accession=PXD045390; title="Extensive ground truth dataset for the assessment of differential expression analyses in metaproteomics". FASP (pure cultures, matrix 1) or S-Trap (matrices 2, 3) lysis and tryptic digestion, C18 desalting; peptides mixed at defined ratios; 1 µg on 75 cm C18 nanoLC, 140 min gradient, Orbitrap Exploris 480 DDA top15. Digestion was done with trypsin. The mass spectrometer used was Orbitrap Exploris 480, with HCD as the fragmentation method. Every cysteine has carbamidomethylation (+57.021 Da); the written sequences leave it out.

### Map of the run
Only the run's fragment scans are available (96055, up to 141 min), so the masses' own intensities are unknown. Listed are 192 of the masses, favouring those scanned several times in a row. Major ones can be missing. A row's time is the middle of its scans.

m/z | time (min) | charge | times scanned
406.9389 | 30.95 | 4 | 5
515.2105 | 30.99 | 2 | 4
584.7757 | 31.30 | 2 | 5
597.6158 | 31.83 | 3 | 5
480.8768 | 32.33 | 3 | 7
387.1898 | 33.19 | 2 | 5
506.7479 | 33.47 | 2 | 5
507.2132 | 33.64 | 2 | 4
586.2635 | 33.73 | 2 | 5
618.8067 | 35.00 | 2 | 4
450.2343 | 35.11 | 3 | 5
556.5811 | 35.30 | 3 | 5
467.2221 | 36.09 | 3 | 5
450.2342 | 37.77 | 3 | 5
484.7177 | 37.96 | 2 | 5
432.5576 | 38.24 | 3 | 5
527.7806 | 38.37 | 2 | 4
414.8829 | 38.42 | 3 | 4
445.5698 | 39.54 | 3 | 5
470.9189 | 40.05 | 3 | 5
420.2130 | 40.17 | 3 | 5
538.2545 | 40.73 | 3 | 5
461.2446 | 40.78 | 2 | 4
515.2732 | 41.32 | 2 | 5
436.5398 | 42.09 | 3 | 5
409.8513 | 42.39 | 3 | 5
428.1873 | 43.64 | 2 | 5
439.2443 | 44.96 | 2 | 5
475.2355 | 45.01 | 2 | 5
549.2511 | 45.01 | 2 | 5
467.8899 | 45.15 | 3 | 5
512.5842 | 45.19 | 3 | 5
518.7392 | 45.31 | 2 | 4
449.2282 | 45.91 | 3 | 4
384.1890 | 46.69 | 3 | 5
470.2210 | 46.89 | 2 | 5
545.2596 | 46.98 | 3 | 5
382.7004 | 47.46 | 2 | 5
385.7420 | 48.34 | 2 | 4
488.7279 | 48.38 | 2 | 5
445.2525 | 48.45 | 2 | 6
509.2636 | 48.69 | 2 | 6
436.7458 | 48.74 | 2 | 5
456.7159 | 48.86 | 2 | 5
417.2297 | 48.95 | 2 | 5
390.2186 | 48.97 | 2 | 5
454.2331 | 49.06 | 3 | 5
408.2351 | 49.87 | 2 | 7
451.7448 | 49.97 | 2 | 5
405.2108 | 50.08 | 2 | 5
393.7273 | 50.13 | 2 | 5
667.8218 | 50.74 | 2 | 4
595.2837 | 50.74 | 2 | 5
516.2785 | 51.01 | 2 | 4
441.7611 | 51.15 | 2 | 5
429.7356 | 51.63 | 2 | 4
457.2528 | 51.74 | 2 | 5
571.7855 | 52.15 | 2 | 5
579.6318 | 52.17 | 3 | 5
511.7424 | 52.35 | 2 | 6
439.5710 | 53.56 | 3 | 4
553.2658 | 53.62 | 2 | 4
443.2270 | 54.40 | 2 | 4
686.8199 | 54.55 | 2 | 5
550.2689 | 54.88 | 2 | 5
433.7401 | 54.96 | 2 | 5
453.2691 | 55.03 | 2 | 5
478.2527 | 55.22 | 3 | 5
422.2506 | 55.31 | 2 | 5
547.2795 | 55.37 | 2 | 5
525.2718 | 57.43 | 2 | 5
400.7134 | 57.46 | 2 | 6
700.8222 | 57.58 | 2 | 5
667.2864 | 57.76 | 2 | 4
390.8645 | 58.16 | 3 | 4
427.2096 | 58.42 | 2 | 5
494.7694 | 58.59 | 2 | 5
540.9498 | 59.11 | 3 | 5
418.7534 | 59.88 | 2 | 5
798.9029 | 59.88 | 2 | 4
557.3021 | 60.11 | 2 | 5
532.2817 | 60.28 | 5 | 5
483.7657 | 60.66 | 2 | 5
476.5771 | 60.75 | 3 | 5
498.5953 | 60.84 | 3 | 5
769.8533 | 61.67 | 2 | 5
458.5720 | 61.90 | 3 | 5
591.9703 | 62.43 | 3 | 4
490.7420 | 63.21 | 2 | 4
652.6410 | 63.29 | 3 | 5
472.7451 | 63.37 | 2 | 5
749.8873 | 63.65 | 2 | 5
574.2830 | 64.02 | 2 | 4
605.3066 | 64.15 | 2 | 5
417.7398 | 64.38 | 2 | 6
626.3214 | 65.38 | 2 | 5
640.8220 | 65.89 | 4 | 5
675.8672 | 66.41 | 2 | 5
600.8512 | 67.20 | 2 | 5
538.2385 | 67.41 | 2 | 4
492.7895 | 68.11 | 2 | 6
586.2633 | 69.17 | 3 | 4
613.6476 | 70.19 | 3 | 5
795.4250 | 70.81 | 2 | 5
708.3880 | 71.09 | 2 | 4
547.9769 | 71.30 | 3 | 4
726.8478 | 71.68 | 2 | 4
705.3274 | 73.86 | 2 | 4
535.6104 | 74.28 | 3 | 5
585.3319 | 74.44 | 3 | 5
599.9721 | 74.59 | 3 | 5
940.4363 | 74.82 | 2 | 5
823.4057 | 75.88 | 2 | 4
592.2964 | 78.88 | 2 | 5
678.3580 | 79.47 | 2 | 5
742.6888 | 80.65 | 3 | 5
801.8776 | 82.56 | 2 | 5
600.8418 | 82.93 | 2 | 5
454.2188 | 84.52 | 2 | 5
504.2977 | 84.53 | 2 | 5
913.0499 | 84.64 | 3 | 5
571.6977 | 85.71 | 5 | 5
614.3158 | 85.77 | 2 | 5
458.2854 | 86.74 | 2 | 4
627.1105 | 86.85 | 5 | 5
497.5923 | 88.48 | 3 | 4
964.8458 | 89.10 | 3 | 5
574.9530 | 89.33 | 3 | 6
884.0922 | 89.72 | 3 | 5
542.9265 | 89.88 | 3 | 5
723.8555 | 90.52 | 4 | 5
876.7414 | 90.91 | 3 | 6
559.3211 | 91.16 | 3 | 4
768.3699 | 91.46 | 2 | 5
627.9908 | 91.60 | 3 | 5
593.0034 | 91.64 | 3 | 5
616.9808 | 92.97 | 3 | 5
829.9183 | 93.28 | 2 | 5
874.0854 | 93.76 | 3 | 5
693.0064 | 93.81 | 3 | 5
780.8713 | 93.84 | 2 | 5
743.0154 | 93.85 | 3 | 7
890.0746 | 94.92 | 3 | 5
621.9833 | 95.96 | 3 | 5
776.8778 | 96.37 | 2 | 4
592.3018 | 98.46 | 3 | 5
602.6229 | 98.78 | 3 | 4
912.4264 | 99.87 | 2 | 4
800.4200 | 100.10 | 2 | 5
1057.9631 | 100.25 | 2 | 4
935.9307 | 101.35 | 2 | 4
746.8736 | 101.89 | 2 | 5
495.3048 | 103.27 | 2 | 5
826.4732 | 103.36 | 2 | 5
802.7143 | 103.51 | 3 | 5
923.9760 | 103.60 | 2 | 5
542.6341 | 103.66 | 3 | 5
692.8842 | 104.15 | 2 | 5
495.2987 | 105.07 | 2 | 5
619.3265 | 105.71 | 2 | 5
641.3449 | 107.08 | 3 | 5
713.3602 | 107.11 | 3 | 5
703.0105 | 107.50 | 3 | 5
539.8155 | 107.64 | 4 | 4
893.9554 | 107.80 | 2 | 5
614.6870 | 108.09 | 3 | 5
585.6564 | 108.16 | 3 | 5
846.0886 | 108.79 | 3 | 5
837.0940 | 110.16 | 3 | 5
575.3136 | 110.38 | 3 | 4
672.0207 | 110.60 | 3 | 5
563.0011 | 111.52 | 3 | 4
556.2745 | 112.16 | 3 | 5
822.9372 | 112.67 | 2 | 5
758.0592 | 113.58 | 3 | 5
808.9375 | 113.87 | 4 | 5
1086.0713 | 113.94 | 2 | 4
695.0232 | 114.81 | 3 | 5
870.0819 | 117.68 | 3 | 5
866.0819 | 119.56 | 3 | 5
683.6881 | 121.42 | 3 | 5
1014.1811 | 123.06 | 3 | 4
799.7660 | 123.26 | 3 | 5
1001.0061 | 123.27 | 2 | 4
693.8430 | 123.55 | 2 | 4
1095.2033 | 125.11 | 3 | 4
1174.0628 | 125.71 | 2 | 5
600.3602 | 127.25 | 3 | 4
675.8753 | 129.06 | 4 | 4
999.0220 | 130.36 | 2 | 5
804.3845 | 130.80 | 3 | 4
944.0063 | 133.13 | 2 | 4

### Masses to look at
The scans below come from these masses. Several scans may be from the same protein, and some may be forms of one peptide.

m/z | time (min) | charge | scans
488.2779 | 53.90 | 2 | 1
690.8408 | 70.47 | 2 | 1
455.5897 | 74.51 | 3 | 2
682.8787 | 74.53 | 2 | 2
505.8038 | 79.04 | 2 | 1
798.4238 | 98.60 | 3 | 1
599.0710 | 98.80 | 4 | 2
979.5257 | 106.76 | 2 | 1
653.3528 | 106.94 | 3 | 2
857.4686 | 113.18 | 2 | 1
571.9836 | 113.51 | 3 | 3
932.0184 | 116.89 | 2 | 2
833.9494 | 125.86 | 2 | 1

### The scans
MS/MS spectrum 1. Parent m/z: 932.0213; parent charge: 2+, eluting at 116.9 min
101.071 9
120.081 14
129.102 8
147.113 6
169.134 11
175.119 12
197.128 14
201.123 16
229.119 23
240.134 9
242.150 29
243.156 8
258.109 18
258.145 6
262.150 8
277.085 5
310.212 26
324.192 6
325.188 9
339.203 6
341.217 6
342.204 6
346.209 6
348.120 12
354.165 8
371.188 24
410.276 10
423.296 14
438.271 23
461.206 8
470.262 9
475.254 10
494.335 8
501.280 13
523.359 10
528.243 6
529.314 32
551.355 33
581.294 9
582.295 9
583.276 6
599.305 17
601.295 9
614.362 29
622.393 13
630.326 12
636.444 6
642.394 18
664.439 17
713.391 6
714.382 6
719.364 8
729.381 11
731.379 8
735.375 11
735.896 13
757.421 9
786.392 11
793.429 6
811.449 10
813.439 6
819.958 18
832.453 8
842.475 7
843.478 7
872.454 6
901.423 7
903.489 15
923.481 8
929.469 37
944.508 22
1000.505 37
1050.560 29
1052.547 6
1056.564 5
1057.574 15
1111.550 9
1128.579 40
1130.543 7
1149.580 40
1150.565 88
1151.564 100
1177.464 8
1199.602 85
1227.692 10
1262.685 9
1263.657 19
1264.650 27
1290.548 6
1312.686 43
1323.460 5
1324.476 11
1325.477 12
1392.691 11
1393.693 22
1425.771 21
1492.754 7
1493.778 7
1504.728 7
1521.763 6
Suggested sequence: LGAPVLIAQAGDDLPGLSR
Probability: 0.99
From: Hydroxypyruvate isomerase (RL3792, Q1MCP8, Rhizobium johnstonii)
Fragment matches:
175.119 y(1)
262.150 y(2)
529.314 y(5)
642.394 y(6)
757.421 y(7)
872.454 y(8)
929.469 y(9)
1000.505 y(10)
1199.602 y(12)
1312.686 y(13)
1425.771 y(14)
713.391 y(14)++
811.449 y(16)++
242.150 b(3)
339.203 b(4)
438.271 b(5)
551.355 b(6)
664.439 b(7)
410.276 a(5)
523.359 a(6)
636.444 a(7)
240.134 internal GLS-H2O
258.145 internal GLS
310.212 internal PVL
325.188 internal GAPV
423.296 internal PVLI
494.335 internal PVLIA
622.393 internal PVLIAQ
101.071 imm. Q
Likely co-fragmented peptide: EVLQELPMEFAVEAQK/2 at m/z 930.98, with y(1) 147.113, b(2) 229.119, b(3) 342.204, y(3) 346.209, b(4) 470.262, y(4) 475.254, b(5) 599.305

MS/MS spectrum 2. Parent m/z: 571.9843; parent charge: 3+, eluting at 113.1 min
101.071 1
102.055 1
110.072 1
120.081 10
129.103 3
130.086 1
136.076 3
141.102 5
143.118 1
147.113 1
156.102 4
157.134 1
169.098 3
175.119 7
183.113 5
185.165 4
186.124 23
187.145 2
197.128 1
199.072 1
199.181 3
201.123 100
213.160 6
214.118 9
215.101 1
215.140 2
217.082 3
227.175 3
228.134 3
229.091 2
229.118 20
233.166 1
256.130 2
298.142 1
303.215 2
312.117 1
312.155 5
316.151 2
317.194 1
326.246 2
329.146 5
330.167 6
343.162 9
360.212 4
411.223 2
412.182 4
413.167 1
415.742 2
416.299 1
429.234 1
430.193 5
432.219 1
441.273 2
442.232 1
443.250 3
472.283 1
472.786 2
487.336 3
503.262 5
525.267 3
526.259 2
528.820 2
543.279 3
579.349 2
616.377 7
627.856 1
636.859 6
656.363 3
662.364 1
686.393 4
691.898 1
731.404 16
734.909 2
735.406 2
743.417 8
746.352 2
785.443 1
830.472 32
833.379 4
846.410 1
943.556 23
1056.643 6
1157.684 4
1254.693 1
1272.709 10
Suggested sequence: DINVDTLIVDEALKR
Probability: 0.99
From: Beta-ketoacyl-ACP synthase (E0H31_02310, Q8KST9, Rhizobium leguminosarum)
Fragment matches:
175.119 y(1)
303.215 y(2)
416.299 y(3)
487.336 y(4)
616.377 y(5)
731.404 y(6)
830.472 y(7)
415.742 y(7)++
943.556 y(8)
472.283 y(8)++
1056.643 y(9)
528.820 y(9)++
1157.684 y(10)
579.349 y(10)++
1272.709 y(11)
636.859 y(11)++
686.393 y(12)++
743.417 y(13)++
229.118 b(2)
343.162 b(3)
442.232 b(4)
1254.693 y(11)-H2O
627.856 y(11)-H2O++
734.909 y(13)-NH3++
201.123 a(2)
185.165 internal IV-CO
186.124 internal NV-CO
187.145 internal TL-CO
197.128 internal TL-H2O
199.072 internal DT-H2O
199.181 internal LI-CO
213.160 internal IV
214.118 internal NV
215.101 internal VD
215.140 internal TL
217.082 internal DT
227.175 internal LI
228.134 internal IN
298.142 internal VDT-H2O
312.155 internal DTL-H2O
316.151 internal VDT
326.246 internal LIV
329.146 internal NVD
330.167 internal DTL
429.234 internal VDTL
430.193 internal NVDT
441.273 internal LIVD
443.250 internal DTLI
102.055 imm. E
735.406 y(13)-NH3++ 13C

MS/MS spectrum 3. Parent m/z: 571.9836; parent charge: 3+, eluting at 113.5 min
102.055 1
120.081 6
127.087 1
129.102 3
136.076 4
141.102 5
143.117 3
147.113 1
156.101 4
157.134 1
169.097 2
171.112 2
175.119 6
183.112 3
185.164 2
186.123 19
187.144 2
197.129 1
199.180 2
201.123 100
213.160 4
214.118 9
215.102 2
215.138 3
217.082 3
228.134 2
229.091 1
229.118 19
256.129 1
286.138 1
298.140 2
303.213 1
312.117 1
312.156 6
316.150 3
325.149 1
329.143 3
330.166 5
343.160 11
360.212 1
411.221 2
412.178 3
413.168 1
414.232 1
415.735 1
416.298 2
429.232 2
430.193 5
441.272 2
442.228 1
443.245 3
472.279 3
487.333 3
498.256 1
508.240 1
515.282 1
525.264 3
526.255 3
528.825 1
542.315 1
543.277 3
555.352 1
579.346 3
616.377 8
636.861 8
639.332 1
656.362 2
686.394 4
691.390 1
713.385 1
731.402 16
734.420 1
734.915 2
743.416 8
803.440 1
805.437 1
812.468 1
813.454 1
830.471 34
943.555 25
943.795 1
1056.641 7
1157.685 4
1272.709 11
The same precursor as scan 2 and at about the same time. Recurring here: scan 2's y(9), y(9)++, y(10), y(10)++, y(11), y(11)++, y(12)++ and y(13)++.
Suggested sequence: DINVDTLIVDEALKR
Probability: 0.99
From: Beta-ketoacyl-ACP synthase (E0H31_02310, Q8KST9, Rhizobium leguminosarum)
Fragment matches:
175.119 y(1)
303.213 y(2)
416.298 y(3)
487.333 y(4)
616.377 y(5)
731.402 y(6)
830.471 y(7)
415.735 y(7)++
943.555 y(8)
472.279 y(8)++
1056.641 y(9)
528.825 y(9)++
1157.685 y(10)
579.346 y(10)++
1272.709 y(11)
636.861 y(11)++
686.394 y(12)++
743.416 y(13)++
229.118 b(2)
343.160 b(3)
442.228 b(4)
812.468 y(7)-H2O
325.149 b(3)-H2O
201.123 a(2)
414.232 a(4)
185.164 internal IV-CO
186.123 internal NV-CO
187.144 internal TL-CO
197.129 internal TL-H2O
213.160 internal IV
214.118 internal NV
215.102 internal VD
215.138 internal TL
217.082 internal DT
228.134 internal IN
298.140 internal VDT-H2O
312.156 internal DTL-H2O
316.150 internal VDT
329.143 internal NVD
330.166 internal DTL
429.232 internal VDTL
430.193 internal NVDT
441.272 internal LIVD
443.245 internal DTLI
102.055 imm. E

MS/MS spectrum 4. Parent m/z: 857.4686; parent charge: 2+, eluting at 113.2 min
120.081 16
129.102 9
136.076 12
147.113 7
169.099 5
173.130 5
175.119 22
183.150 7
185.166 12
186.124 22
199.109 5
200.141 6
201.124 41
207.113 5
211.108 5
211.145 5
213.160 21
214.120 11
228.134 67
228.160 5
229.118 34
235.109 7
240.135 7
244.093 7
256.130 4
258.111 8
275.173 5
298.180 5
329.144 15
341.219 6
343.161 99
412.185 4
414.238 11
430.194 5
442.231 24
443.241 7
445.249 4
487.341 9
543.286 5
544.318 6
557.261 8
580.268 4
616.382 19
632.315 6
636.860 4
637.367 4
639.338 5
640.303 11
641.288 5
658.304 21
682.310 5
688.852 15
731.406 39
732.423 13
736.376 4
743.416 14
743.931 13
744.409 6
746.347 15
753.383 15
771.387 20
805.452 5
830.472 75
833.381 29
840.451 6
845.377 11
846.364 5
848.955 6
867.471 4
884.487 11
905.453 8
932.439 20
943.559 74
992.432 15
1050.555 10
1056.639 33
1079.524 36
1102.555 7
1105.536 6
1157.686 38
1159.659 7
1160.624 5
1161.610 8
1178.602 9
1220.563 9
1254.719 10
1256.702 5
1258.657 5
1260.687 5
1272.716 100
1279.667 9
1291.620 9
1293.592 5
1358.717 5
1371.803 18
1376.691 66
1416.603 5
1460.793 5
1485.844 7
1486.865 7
The same neutral mass as scan 3, in a different charge state and at about the same time. Shared peaks include scan 3's y(6), y(7), y(8), y(9), y(10), y(11), y(11)++ and y(13)++.
Suggested sequence: DINVDTLIVDEALKR
Probability: 0.99
From: Beta-ketoacyl-ACP synthase (E0H31_02310, Q8KST9, Rhizobium leguminosarum)
Fragment matches:
175.119 y(1)
487.341 y(4)
616.382 y(5)
731.406 y(6)
830.472 y(7)
943.559 y(8)
1056.639 y(9)
1157.686 y(10)
1272.716 y(11)
636.860 y(11)++
1371.803 y(12)
1485.844 y(13)
743.416 y(13)++
229.118 b(2)
343.161 b(3)
442.231 b(4)
557.261 b(5)
658.304 b(6)
771.387 b(7)
884.487 b(8)
1254.719 y(11)-H2O
211.108 b(2)-H2O
640.303 b(6)-H2O
641.288 b(6)-NH3
753.383 b(7)-H2O
201.124 a(2)
848.955 precursor-NH3++
185.166 internal IV-CO
186.124 internal NV-CO
200.141 internal IN-CO
213.160 internal IV
214.120 internal NV
228.134 internal IN
329.144 internal NVD
430.194 internal NVDT
637.367 y(11)++ 13C

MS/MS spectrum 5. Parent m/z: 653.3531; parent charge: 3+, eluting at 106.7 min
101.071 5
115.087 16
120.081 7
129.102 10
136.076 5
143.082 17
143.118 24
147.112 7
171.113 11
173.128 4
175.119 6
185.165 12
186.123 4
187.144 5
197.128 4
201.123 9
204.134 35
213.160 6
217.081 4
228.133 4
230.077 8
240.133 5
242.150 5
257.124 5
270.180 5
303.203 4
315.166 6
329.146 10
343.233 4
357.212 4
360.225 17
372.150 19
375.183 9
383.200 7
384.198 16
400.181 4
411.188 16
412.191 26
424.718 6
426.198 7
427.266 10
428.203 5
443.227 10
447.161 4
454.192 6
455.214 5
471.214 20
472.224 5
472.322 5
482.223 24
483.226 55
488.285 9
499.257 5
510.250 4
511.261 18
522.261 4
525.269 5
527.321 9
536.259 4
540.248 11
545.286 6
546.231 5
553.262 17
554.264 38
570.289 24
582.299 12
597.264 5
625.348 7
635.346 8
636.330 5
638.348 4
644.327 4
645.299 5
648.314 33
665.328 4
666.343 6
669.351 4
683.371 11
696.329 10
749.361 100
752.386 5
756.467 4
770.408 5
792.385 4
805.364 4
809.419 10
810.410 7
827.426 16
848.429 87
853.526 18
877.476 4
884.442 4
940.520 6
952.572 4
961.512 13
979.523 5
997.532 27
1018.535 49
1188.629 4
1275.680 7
Suggested sequence: AANDVVISGIGIVTCQGVGK
Probability: 0.65
Next best: AANDVVISGIGLVTCQGVGK (prob. 0.30)
From: Beta-ketoacyl-ACP synthase (E0H31_02310, Q8KST9, Rhizobium leguminosarum)
Fragment matches for the first candidate:
147.112 y(1)
204.134 y(2)
303.203 y(3)
360.225 y(4)
488.285 y(5)
648.314 y(6)
749.361 y(7)
375.183 y(7)++
848.429 y(8)
424.718 y(8)++
961.512 y(9)
1018.535 y(10)
1188.629 y(12)
1275.680 y(13)
638.348 y(13)++
143.082 b(2)
257.124 b(3)
372.150 b(4)
471.214 b(5)
570.289 b(6)
683.371 b(7)
770.408 b(8)
827.426 b(9)
940.520 b(10)
997.532 b(11)
129.102 y(1)-H2O
186.123 y(2)-H2O
454.192 b(5)-NH3
553.262 b(6)-NH3
666.343 b(7)-NH3
752.386 b(8)-H2O
809.419 b(9)-H2O
979.523 b(11)-H2O
115.087 a(2)
443.227 a(5)
143.118 internal GI-CO
171.113 internal GI
173.128 internal IS-CO
185.165 internal VI-CO
201.123 internal IS
213.160 internal VI
228.133 internal GIG
230.077 internal ND
270.180 internal GIV
315.166 internal SGIG
329.146 internal NDV
357.212 internal VISG
400.181 internal ANDV
101.071 imm. Q

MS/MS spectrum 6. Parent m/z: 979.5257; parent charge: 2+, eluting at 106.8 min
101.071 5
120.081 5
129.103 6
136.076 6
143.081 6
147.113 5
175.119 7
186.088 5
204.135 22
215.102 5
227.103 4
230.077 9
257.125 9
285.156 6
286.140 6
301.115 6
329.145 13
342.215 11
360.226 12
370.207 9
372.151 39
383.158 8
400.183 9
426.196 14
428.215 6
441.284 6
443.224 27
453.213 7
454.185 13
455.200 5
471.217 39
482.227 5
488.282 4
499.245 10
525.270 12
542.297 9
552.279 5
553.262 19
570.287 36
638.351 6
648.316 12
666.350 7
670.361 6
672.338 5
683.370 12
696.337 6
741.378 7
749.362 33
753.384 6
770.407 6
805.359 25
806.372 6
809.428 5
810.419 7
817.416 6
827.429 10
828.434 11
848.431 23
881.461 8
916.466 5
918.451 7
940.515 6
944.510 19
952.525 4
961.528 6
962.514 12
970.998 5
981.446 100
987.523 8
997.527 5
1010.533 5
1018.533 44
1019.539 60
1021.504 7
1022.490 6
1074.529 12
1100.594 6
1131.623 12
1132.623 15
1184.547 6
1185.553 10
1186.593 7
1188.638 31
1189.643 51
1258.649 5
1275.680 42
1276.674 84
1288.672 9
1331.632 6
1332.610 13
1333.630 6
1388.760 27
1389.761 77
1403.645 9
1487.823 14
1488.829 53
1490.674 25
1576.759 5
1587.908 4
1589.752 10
Suggested sequence: AANDVVISGIGIVTCQGVGK
Probability: 0.65
Next best: AANDVVISGIGLVTCQGVGK (prob. 0.30)
From: Beta-ketoacyl-ACP synthase (E0H31_02310, Q8KST9, Rhizobium leguminosarum)
Fragment matches for the first candidate:
147.113 y(1)
204.135 y(2)
360.226 y(4)
488.282 y(5)
648.316 y(6)
749.362 y(7)
848.431 y(8)
961.528 y(9)
1018.533 y(10)
1131.623 y(11)
1188.638 y(12)
1275.680 y(13)
638.351 y(13)++
1388.760 y(14)
1487.823 y(15)
143.081 b(2)
257.125 b(3)
372.151 b(4)
471.217 b(5)
570.287 b(6)
683.370 b(7)
770.407 b(8)
827.429 b(9)
940.515 b(10)
997.527 b(11)
129.103 y(1)-H2O
342.215 y(4)-H2O
1258.649 y(13)-NH3
453.213 b(5)-H2O
454.185 b(5)-NH3
552.279 b(6)-H2O
553.262 b(6)-NH3
666.350 b(7)-NH3
753.384 b(8)-NH3
809.428 b(9)-H2O
443.224 a(5)
542.297 a(6)
970.998 precursor-NH3++
285.156 internal QGV
301.115 internal AND
329.145 internal NDV
400.183 internal ANDV
428.215 internal NDVV
101.071 imm. Q
1132.623 y(11) 13C
Likely co-fragmented peptide: FGQPEITLGVIPGM(+15.99)GGSQR/2 at m/z 980.50, with y(1) 175.119, b(6) 672.338, y(8) 805.359, y(9) 918.451, y(13) 1288.672

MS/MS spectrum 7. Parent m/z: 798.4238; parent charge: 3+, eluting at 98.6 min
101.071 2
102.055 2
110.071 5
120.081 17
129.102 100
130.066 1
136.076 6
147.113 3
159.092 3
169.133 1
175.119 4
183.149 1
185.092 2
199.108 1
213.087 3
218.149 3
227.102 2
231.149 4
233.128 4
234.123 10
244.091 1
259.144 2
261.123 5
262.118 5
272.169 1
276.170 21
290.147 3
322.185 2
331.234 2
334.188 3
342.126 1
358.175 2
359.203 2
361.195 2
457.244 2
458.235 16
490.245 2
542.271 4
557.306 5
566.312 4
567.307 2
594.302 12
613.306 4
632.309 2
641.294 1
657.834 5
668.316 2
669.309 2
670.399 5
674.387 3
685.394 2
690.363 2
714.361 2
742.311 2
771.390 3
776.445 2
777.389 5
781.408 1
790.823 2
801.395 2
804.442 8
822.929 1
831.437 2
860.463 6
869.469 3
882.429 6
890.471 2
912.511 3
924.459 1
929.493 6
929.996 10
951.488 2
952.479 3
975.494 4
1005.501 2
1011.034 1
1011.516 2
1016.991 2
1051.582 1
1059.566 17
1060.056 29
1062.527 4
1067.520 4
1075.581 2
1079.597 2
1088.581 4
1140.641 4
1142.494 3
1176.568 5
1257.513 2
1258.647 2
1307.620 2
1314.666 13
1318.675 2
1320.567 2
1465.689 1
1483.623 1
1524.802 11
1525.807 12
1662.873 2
Suggested sequence: FKPYPVHPLPEIDWSQQIAK
Probability: 0.99
From: Beta-ketoacyl-ACP synthase (E0H31_02310, Q8KST9, Rhizobium leguminosarum)
Fragment matches:
147.113 y(1)
218.149 y(2)
331.234 y(3)
674.387 y(6)
860.463 y(7)
975.494 y(8)
1088.581 y(9)
1314.666 y(11)
657.834 y(11)++
1524.802 y(13)
831.437 y(14)++
929.493 y(16)++
1011.034 y(17)++
1059.566 y(18)++
276.170 b(2)
869.469 b(7)
1079.597 b(9)
129.102 y(1)-H2O
822.929 y(14)-NH3++
259.144 b(2)-NH3
334.188 internal PVH
358.175 internal PYP
457.244 internal PYPV
594.302 internal PYPVH
641.294 internal PEIDW
101.071 imm. Q
102.055 imm. E
110.071 imm. H
120.081 imm. F
136.076 imm. Y
159.092 imm. W
929.996 y(16)++ 13C
1525.807 y(13) 13C
Likely co-fragmented peptide: NFTTGNSHAFGGEYLELVPGER/3 at m/z 799.05, with y(1) 175.119, b(2) 262.118, y(4) 458.235, y(5) 557.306, y(8) 912.511, y(9) 1075.581, b(13) 1320.567, b(14) 1483.623

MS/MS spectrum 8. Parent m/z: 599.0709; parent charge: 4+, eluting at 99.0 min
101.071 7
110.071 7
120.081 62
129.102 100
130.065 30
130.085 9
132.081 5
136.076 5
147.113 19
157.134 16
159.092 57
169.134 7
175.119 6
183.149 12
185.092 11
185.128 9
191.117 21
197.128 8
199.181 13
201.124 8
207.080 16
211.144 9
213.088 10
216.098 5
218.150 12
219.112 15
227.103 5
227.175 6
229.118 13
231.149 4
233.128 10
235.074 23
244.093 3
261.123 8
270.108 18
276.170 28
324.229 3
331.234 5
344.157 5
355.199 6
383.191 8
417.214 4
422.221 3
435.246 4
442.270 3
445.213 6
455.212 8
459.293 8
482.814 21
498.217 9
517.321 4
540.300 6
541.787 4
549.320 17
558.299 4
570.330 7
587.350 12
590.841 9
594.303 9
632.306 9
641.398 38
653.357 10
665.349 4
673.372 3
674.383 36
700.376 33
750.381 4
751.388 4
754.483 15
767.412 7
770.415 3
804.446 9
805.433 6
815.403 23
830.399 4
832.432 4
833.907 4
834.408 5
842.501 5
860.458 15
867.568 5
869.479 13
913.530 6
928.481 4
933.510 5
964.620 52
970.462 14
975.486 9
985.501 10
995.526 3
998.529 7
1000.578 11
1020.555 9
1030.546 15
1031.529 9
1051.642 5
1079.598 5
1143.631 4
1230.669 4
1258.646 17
Same neutral mass as scan 7, at another charge and at about the same time. Shared peaks include scan 7's b(2), b(9), y(1), y(2), y(3), y(6), y(7) and y(8).
Suggested sequence: FKPYPVHPLPEIDWSQQIAK
Probability: 0.99
From: Beta-ketoacyl-ACP synthase (E0H31_02310, Q8KST9, Rhizobium leguminosarum)
Fragment matches:
147.113 y(1)
218.150 y(2)
331.234 y(3)
459.293 y(4)
587.350 y(5)
674.383 y(6)
860.458 y(7)
975.486 y(8)
276.170 b(2)
1079.598 b(9)
540.300 b(9)++
653.357 b(11)++
767.412 b(13)++
129.102 y(1)-H2O
130.085 y(1)-NH3
201.124 y(2)-NH3
442.270 y(4)-NH3
570.330 y(5)-NH3
422.221 y(7)-NH3++
344.157 internal SQQ
455.212 internal PEID
594.303 internal PYPVH
665.349 internal PLPEID
101.071 imm. Q
110.071 imm. H
120.081 imm. F
136.076 imm. Y
159.092 imm. W
Likely co-fragmented peptide: DPGLDPEWIR/2 at m/z 599.29, with y(1) 175.119, b(2) 213.088, b(3) 270.108, b(4) 383.191, b(5) 498.217, y(5) 700.376, y(6) 815.403, y(7) 928.481

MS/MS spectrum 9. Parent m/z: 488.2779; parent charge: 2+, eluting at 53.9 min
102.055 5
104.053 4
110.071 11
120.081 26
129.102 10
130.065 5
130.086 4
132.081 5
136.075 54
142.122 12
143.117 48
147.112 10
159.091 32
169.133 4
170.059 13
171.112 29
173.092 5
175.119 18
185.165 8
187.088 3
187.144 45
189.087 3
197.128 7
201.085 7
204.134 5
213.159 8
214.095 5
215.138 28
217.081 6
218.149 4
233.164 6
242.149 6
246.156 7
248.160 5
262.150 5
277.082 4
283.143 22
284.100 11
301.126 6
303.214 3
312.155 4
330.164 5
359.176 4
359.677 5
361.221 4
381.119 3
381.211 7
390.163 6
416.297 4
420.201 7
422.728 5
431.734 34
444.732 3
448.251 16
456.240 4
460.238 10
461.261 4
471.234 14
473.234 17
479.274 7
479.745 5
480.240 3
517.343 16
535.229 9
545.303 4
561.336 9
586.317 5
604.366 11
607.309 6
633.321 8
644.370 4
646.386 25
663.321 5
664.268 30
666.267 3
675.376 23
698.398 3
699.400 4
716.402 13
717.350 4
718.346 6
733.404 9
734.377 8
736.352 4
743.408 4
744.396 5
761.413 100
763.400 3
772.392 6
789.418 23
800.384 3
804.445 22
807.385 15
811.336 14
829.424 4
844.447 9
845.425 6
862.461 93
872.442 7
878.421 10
Suggested sequence: GLAESVTVAK picked at isotope +1
Probability: 0.75
Next best: ITSGSKTPGK (prob. 0.10)
From: Hydroxypyruvate isomerase (RL3792, Q1MCP8, Rhizobium johnstonii), if the peptide is right
Fragment matches for the first candidate:
147.112 y(1)
218.149 y(2)
604.366 y(6)
733.404 y(7)
804.445 y(8)
171.112 b(2)
242.149 b(3)
129.102 y(1)-H2O
130.086 y(1)-NH3
143.117 a(2)
102.055 imm. E

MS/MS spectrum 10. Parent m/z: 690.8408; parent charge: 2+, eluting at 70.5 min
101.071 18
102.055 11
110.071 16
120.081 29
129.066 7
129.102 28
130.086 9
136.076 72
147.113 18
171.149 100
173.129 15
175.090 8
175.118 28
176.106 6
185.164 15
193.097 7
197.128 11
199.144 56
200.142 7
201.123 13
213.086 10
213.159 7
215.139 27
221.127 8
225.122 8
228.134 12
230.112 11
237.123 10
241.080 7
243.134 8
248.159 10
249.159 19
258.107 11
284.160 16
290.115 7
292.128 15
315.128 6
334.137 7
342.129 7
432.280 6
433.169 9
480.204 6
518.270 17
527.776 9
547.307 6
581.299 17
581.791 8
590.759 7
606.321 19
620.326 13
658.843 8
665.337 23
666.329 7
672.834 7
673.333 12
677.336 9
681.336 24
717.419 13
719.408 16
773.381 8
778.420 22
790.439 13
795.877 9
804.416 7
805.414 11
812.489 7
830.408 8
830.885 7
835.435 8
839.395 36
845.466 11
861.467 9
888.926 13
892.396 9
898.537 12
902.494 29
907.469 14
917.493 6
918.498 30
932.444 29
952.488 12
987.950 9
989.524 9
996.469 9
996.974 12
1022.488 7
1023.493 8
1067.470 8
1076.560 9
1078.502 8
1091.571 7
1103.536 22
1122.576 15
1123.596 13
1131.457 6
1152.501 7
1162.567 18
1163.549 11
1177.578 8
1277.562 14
Suggested sequence: QEGYGGAGIDALTK picked at isotope +1
Probability: 0.95
From: TetR family transcriptional regulator (pRL100457, Q1M750, Rhizobium johnstonii)
Fragment matches:
147.113 y(1)
248.159 y(2)
432.280 y(4)
547.307 y(5)
717.419 y(7)
845.466 y(9)
902.494 y(10)
1122.576 y(12)
258.107 b(2)
315.128 b(3)
129.102 y(1)-H2O
130.086 y(1)-NH3
241.080 b(2)-NH3
101.071 a(1)
230.112 a(2)
681.336 precursor-H2O++
102.055 imm. E
136.076 imm. Y

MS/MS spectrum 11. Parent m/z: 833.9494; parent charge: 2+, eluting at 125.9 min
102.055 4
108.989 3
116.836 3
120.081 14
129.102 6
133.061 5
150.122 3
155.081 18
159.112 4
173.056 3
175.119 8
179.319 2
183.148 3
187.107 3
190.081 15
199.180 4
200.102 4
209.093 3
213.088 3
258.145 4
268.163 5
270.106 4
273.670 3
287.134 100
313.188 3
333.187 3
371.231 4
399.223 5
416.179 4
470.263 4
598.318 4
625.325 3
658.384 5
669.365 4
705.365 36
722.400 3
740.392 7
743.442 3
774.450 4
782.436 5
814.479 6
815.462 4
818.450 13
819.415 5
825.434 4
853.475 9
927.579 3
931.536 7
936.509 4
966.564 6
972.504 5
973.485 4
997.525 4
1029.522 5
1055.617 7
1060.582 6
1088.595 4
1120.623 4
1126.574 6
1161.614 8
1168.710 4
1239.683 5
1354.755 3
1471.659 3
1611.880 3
Suggested sequence: IADVIAQAALTAIEPGN
Probability: 0.90
From: TetR family transcriptional regulator (pRL100457, Q1M750, Rhizobium johnstonii)
Fragment matches:
133.061 y(1)
190.081 y(2)
287.134 y(3)
416.179 y(4)
399.223 b(4)
782.436 b(8)
853.475 b(9)
966.564 b(10)
173.056 y(2)-NH3
270.106 y(3)-NH3
1120.623 b(12)-H2O
371.231 a(4)
825.434 precursor-NH3++
313.188 internal IAQ
102.055 imm. E

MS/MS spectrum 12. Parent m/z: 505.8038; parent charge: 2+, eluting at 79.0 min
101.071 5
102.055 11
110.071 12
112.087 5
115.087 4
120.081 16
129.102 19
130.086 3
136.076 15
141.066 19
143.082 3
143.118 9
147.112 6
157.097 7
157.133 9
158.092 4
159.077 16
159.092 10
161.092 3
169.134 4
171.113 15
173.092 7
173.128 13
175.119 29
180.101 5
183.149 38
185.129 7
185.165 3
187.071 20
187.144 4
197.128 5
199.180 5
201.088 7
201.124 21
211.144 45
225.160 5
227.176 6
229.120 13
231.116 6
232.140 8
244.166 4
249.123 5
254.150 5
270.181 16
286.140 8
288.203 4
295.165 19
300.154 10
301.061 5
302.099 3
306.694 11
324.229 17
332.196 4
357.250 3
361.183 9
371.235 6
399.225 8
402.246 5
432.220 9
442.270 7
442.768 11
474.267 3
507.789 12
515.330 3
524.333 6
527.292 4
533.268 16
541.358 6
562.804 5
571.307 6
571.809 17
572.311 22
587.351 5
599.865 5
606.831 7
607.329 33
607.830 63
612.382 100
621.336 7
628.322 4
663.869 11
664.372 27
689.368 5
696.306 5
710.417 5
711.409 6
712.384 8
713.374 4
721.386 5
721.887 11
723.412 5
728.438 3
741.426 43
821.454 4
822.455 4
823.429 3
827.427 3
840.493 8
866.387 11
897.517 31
Suggested sequence: LGVEPLNIR
Probability: 0.99
From: Hydroxypyruvate isomerase (RL3792, Q1MCP8, Rhizobium johnstonii)
Fragment matches:
175.119 y(1)
288.203 y(2)
402.246 y(3)
515.330 y(4)
612.382 y(5)
306.694 y(5)++
741.426 y(6)
840.493 y(7)
897.517 y(8)
171.113 b(2)
270.181 b(3)
399.225 b(4)
158.092 y(1)-NH3
143.118 a(2)
286.140 internal GVE
102.055 imm. E
112.087 imm. R-NH3

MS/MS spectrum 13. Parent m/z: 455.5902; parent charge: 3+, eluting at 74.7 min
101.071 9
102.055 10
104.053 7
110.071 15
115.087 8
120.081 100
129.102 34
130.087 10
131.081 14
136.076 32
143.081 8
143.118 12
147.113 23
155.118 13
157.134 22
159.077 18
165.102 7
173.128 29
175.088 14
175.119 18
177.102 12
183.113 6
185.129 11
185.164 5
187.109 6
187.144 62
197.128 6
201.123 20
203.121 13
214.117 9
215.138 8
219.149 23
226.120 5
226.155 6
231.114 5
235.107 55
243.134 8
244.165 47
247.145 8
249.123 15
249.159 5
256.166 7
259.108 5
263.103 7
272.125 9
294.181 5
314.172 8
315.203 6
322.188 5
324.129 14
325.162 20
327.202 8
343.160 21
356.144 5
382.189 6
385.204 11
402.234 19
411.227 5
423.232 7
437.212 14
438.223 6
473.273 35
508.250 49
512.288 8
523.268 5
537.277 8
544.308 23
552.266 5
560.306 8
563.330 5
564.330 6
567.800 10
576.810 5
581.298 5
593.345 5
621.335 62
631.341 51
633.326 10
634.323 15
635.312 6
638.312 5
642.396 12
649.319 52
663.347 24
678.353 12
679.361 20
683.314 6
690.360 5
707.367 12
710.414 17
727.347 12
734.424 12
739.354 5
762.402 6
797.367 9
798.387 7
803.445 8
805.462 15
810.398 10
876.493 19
Suggested sequence: DAHIALLSAASAPK
Probability: 0.99
From: Beta-ketoacyl-ACP synthase (E0H31_02310, Q8KST9, Rhizobium leguminosarum)
Fragment matches:
147.113 y(1)
244.165 y(2)
315.203 y(3)
402.234 y(4)
473.273 y(5)
544.308 y(6)
631.341 y(7)
324.129 b(3)
437.212 b(4)
508.250 b(5)
621.335 b(6)
734.424 b(7)
411.227 b(8)++
129.102 y(1)-H2O
130.087 y(1)-NH3
226.155 y(2)-H2O
385.204 y(4)-NH3
803.445 b(8)-H2O
159.077 a(2)
322.188 internal AHI
110.071 imm. H

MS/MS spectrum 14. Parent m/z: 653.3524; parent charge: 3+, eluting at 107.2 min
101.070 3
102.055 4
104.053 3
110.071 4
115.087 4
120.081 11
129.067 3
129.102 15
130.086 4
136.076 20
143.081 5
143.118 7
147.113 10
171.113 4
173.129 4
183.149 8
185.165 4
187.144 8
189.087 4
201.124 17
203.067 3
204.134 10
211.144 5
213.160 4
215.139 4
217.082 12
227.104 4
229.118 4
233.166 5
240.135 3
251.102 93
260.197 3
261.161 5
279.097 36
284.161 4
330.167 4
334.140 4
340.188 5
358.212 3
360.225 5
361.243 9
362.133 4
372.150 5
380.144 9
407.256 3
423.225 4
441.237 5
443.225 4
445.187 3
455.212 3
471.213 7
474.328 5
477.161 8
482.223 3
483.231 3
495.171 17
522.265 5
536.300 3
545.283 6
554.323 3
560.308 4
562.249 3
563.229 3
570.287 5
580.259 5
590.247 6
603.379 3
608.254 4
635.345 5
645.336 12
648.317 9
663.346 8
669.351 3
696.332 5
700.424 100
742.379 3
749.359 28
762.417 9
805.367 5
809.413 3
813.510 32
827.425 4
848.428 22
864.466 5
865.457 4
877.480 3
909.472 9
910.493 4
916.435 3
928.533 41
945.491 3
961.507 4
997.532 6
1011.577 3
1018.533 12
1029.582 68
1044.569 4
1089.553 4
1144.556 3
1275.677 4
Suggested sequence: AANDVVISGIGIVTCQGVGK
Probability: 0.65
Next best: AANDVVISGIGLVTCQGVGK (prob. 0.30)
From: Beta-ketoacyl-ACP synthase (E0H31_02310, Q8KST9, Rhizobium leguminosarum)
Fragment matches for the first candidate:
147.113 y(1)
204.134 y(2)
360.225 y(4)
648.317 y(6)
749.359 y(7)
848.428 y(8)
961.507 y(9)
1018.533 y(10)
1275.677 y(13)
143.081 b(2)
372.150 b(4)
570.287 b(6)
827.425 b(9)
997.532 b(11)
129.102 y(1)-H2O
130.086 y(1)-NH3
809.413 b(9)-H2O
115.087 a(2)
101.070 imm. Q
Likely co-fragmented peptide: DYTDLPEITLK/2 at m/z 654.34, with y(2) 260.197, b(2) 279.097, y(3) 361.243, b(3) 380.144, y(4) 474.328, b(4) 495.171, b(5) 608.254, y(6) 700.424, y(7) 813.510, y(8) 928.533, y(9) 1029.582

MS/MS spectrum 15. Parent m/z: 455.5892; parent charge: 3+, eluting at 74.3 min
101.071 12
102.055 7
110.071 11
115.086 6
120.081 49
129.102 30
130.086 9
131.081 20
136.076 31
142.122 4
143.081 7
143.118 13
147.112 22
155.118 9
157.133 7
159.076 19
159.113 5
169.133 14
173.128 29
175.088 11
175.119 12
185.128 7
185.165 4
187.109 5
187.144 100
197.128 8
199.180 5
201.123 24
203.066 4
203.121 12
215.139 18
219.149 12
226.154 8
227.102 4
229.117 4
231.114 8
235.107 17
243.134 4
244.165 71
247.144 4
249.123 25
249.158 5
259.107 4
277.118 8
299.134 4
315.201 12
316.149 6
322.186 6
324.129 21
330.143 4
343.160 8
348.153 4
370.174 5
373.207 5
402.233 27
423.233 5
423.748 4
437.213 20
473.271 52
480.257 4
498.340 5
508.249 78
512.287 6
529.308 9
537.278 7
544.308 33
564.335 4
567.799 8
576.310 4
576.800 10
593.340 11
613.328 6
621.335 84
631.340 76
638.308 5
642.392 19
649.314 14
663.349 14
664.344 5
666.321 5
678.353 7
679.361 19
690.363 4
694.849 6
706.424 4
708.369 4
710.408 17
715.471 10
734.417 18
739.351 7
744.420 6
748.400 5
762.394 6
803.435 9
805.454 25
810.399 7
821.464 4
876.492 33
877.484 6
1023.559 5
Same precursor as scan 13 and at about the same time. The peaks in common include that scan's b(7), y(1), y(2), y(3), y(4), y(5), y(6) and y(7).
Suggested sequence: DAHIALLSAASAPK
Probability: 0.99
From: Beta-ketoacyl-ACP synthase (E0H31_02310, Q8KST9, Rhizobium leguminosarum)
Fragment matches:
147.112 y(1)
244.165 y(2)
315.201 y(3)
402.233 y(4)
473.271 y(5)
544.308 y(6)
631.340 y(7)
744.420 y(8)
324.129 b(3)
437.213 b(4)
508.249 b(5)
621.335 b(6)
734.417 b(7)
129.102 y(1)-H2O
130.086 y(1)-NH3
226.154 y(2)-H2O
613.328 y(7)-H2O
803.435 b(8)-H2O
159.076 a(2)
480.257 a(5)
593.340 a(6)
706.424 a(7)
322.186 internal AHI
110.071 imm. H

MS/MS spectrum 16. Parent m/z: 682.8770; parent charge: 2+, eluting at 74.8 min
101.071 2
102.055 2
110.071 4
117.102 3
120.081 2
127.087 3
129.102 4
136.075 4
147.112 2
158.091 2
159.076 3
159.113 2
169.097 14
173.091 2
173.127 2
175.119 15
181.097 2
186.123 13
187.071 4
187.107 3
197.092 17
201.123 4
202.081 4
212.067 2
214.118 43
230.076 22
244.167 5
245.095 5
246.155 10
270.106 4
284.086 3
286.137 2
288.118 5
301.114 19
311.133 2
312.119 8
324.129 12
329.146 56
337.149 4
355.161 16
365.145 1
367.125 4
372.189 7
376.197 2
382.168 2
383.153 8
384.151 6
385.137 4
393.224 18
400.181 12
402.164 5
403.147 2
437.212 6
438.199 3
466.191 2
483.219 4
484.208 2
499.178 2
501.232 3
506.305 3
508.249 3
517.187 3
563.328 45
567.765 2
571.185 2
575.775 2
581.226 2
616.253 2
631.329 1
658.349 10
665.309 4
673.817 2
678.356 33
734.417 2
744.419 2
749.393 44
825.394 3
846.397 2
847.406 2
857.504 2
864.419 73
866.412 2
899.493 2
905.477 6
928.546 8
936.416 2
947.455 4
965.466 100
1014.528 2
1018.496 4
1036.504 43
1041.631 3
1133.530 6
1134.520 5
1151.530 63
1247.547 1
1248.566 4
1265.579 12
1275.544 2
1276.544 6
The same neutral mass as scan 15, at another charge and at about the same time. The peaks in common include scan 15's b(3), b(4), b(5), b(7), y(1), y(2), y(7) and y(8).
Suggested sequence: DAHIALLSAASAPK
Probability: 0.90
From: Beta-ketoacyl-ACP synthase (E0H31_02310, Q8KST9, Rhizobium leguminosarum)
Fragment matches:
147.112 y(1)
244.167 y(2)
631.329 y(7)
744.419 y(8)
857.504 y(9)
928.546 y(10)
1041.631 y(11)
187.071 b(2)
324.129 b(3)
437.212 b(4)
508.249 b(5)
734.417 b(7)
129.102 y(1)-H2O
159.076 a(2)
110.071 imm. H
Likely co-fragmented peptide: VNDATDADGLFAR/2 at m/z 682.83, with y(1) 175.119, b(2) 214.118, y(2) 246.155, b(3) 329.146, y(3) 393.224, b(4) 400.181, b(5) 501.232, y(4) 506.305, y(5) 563.328, b(6) 616.253, y(6) 678.356, y(7) 749.393, y(8) 864.419, y(9) 965.466, y(10) 1036.504, y(11) 1151.530, y(12) 1265.579

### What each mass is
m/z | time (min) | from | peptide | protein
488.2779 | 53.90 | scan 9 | GLAESVTVAK picked at isotope +1 (uncertain) | Hydroxypyruvate isomerase (Q1MCP8), if the peptide is right
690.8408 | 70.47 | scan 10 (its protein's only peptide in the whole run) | QEGYGGAGIDALTK picked at isotope +1 | TetR family transcriptional regulator (Q1M750) (rests on one peptide)
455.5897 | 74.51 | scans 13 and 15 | DAHIALLSAASAPK | Beta-ketoacyl-ACP synthase (Q8KST9)
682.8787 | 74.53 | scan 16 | DAHIALLSAASAPK | Beta-ketoacyl-ACP synthase (Q8KST9)
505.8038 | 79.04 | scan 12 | LGVEPLNIR | Hydroxypyruvate isomerase (Q1MCP8)
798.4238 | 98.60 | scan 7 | FKPYPVHPLPEIDWSQQIAK | Beta-ketoacyl-ACP synthase (Q8KST9)
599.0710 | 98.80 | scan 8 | FKPYPVHPLPEIDWSQQIAK | Beta-ketoacyl-ACP synthase (Q8KST9)
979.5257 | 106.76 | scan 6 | AANDVVISGIGIVTCQGVGK (I or L uncertain) | Beta-ketoacyl-ACP synthase (Q8KST9)
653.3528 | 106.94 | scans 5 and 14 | AANDVVISGIGIVTCQGVGK (I or L uncertain) | Beta-ketoacyl-ACP synthase (Q8KST9)
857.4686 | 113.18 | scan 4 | DINVDTLIVDEALKR | Beta-ketoacyl-ACP synthase (Q8KST9)
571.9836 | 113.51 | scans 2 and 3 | DINVDTLIVDEALKR | Beta-ketoacyl-ACP synthase (Q8KST9)
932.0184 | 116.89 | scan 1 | LGAPVLIAQAGDDLPGLSR | Hydroxypyruvate isomerase (Q1MCP8)
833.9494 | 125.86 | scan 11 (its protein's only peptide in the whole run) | IADVIAQAALTAIEPGN | TetR family transcriptional regulator (Q1M750) (rests on one peptide)

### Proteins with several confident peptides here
- Scans 1 and 12: 2 peptides of Hydroxypyruvate isomerase (RL3792, Q1MCP8, Rhizobium johnstonii). These scans cover residues 92-110 and 135-143 of its 256 residues. Scan 9 may belong here too.
- Scans 2, 3, 4, 5, 6, 7, 8, 13, 14, 15 and 16: 4 peptides of Beta-ketoacyl-ACP synthase (E0H31_02310, Q8KST9, Rhizobium leguminosarum). These scans cover residues 4-37, 45-64 and 113-127 of its 401 residues.
- Scans 10 and 11: 2 peptides of TetR family transcriptional regulator (pRL100457, Q1M750, Rhizobium johnstonii). These scans cover residues 25-38 and 183-199 of its 199 residues.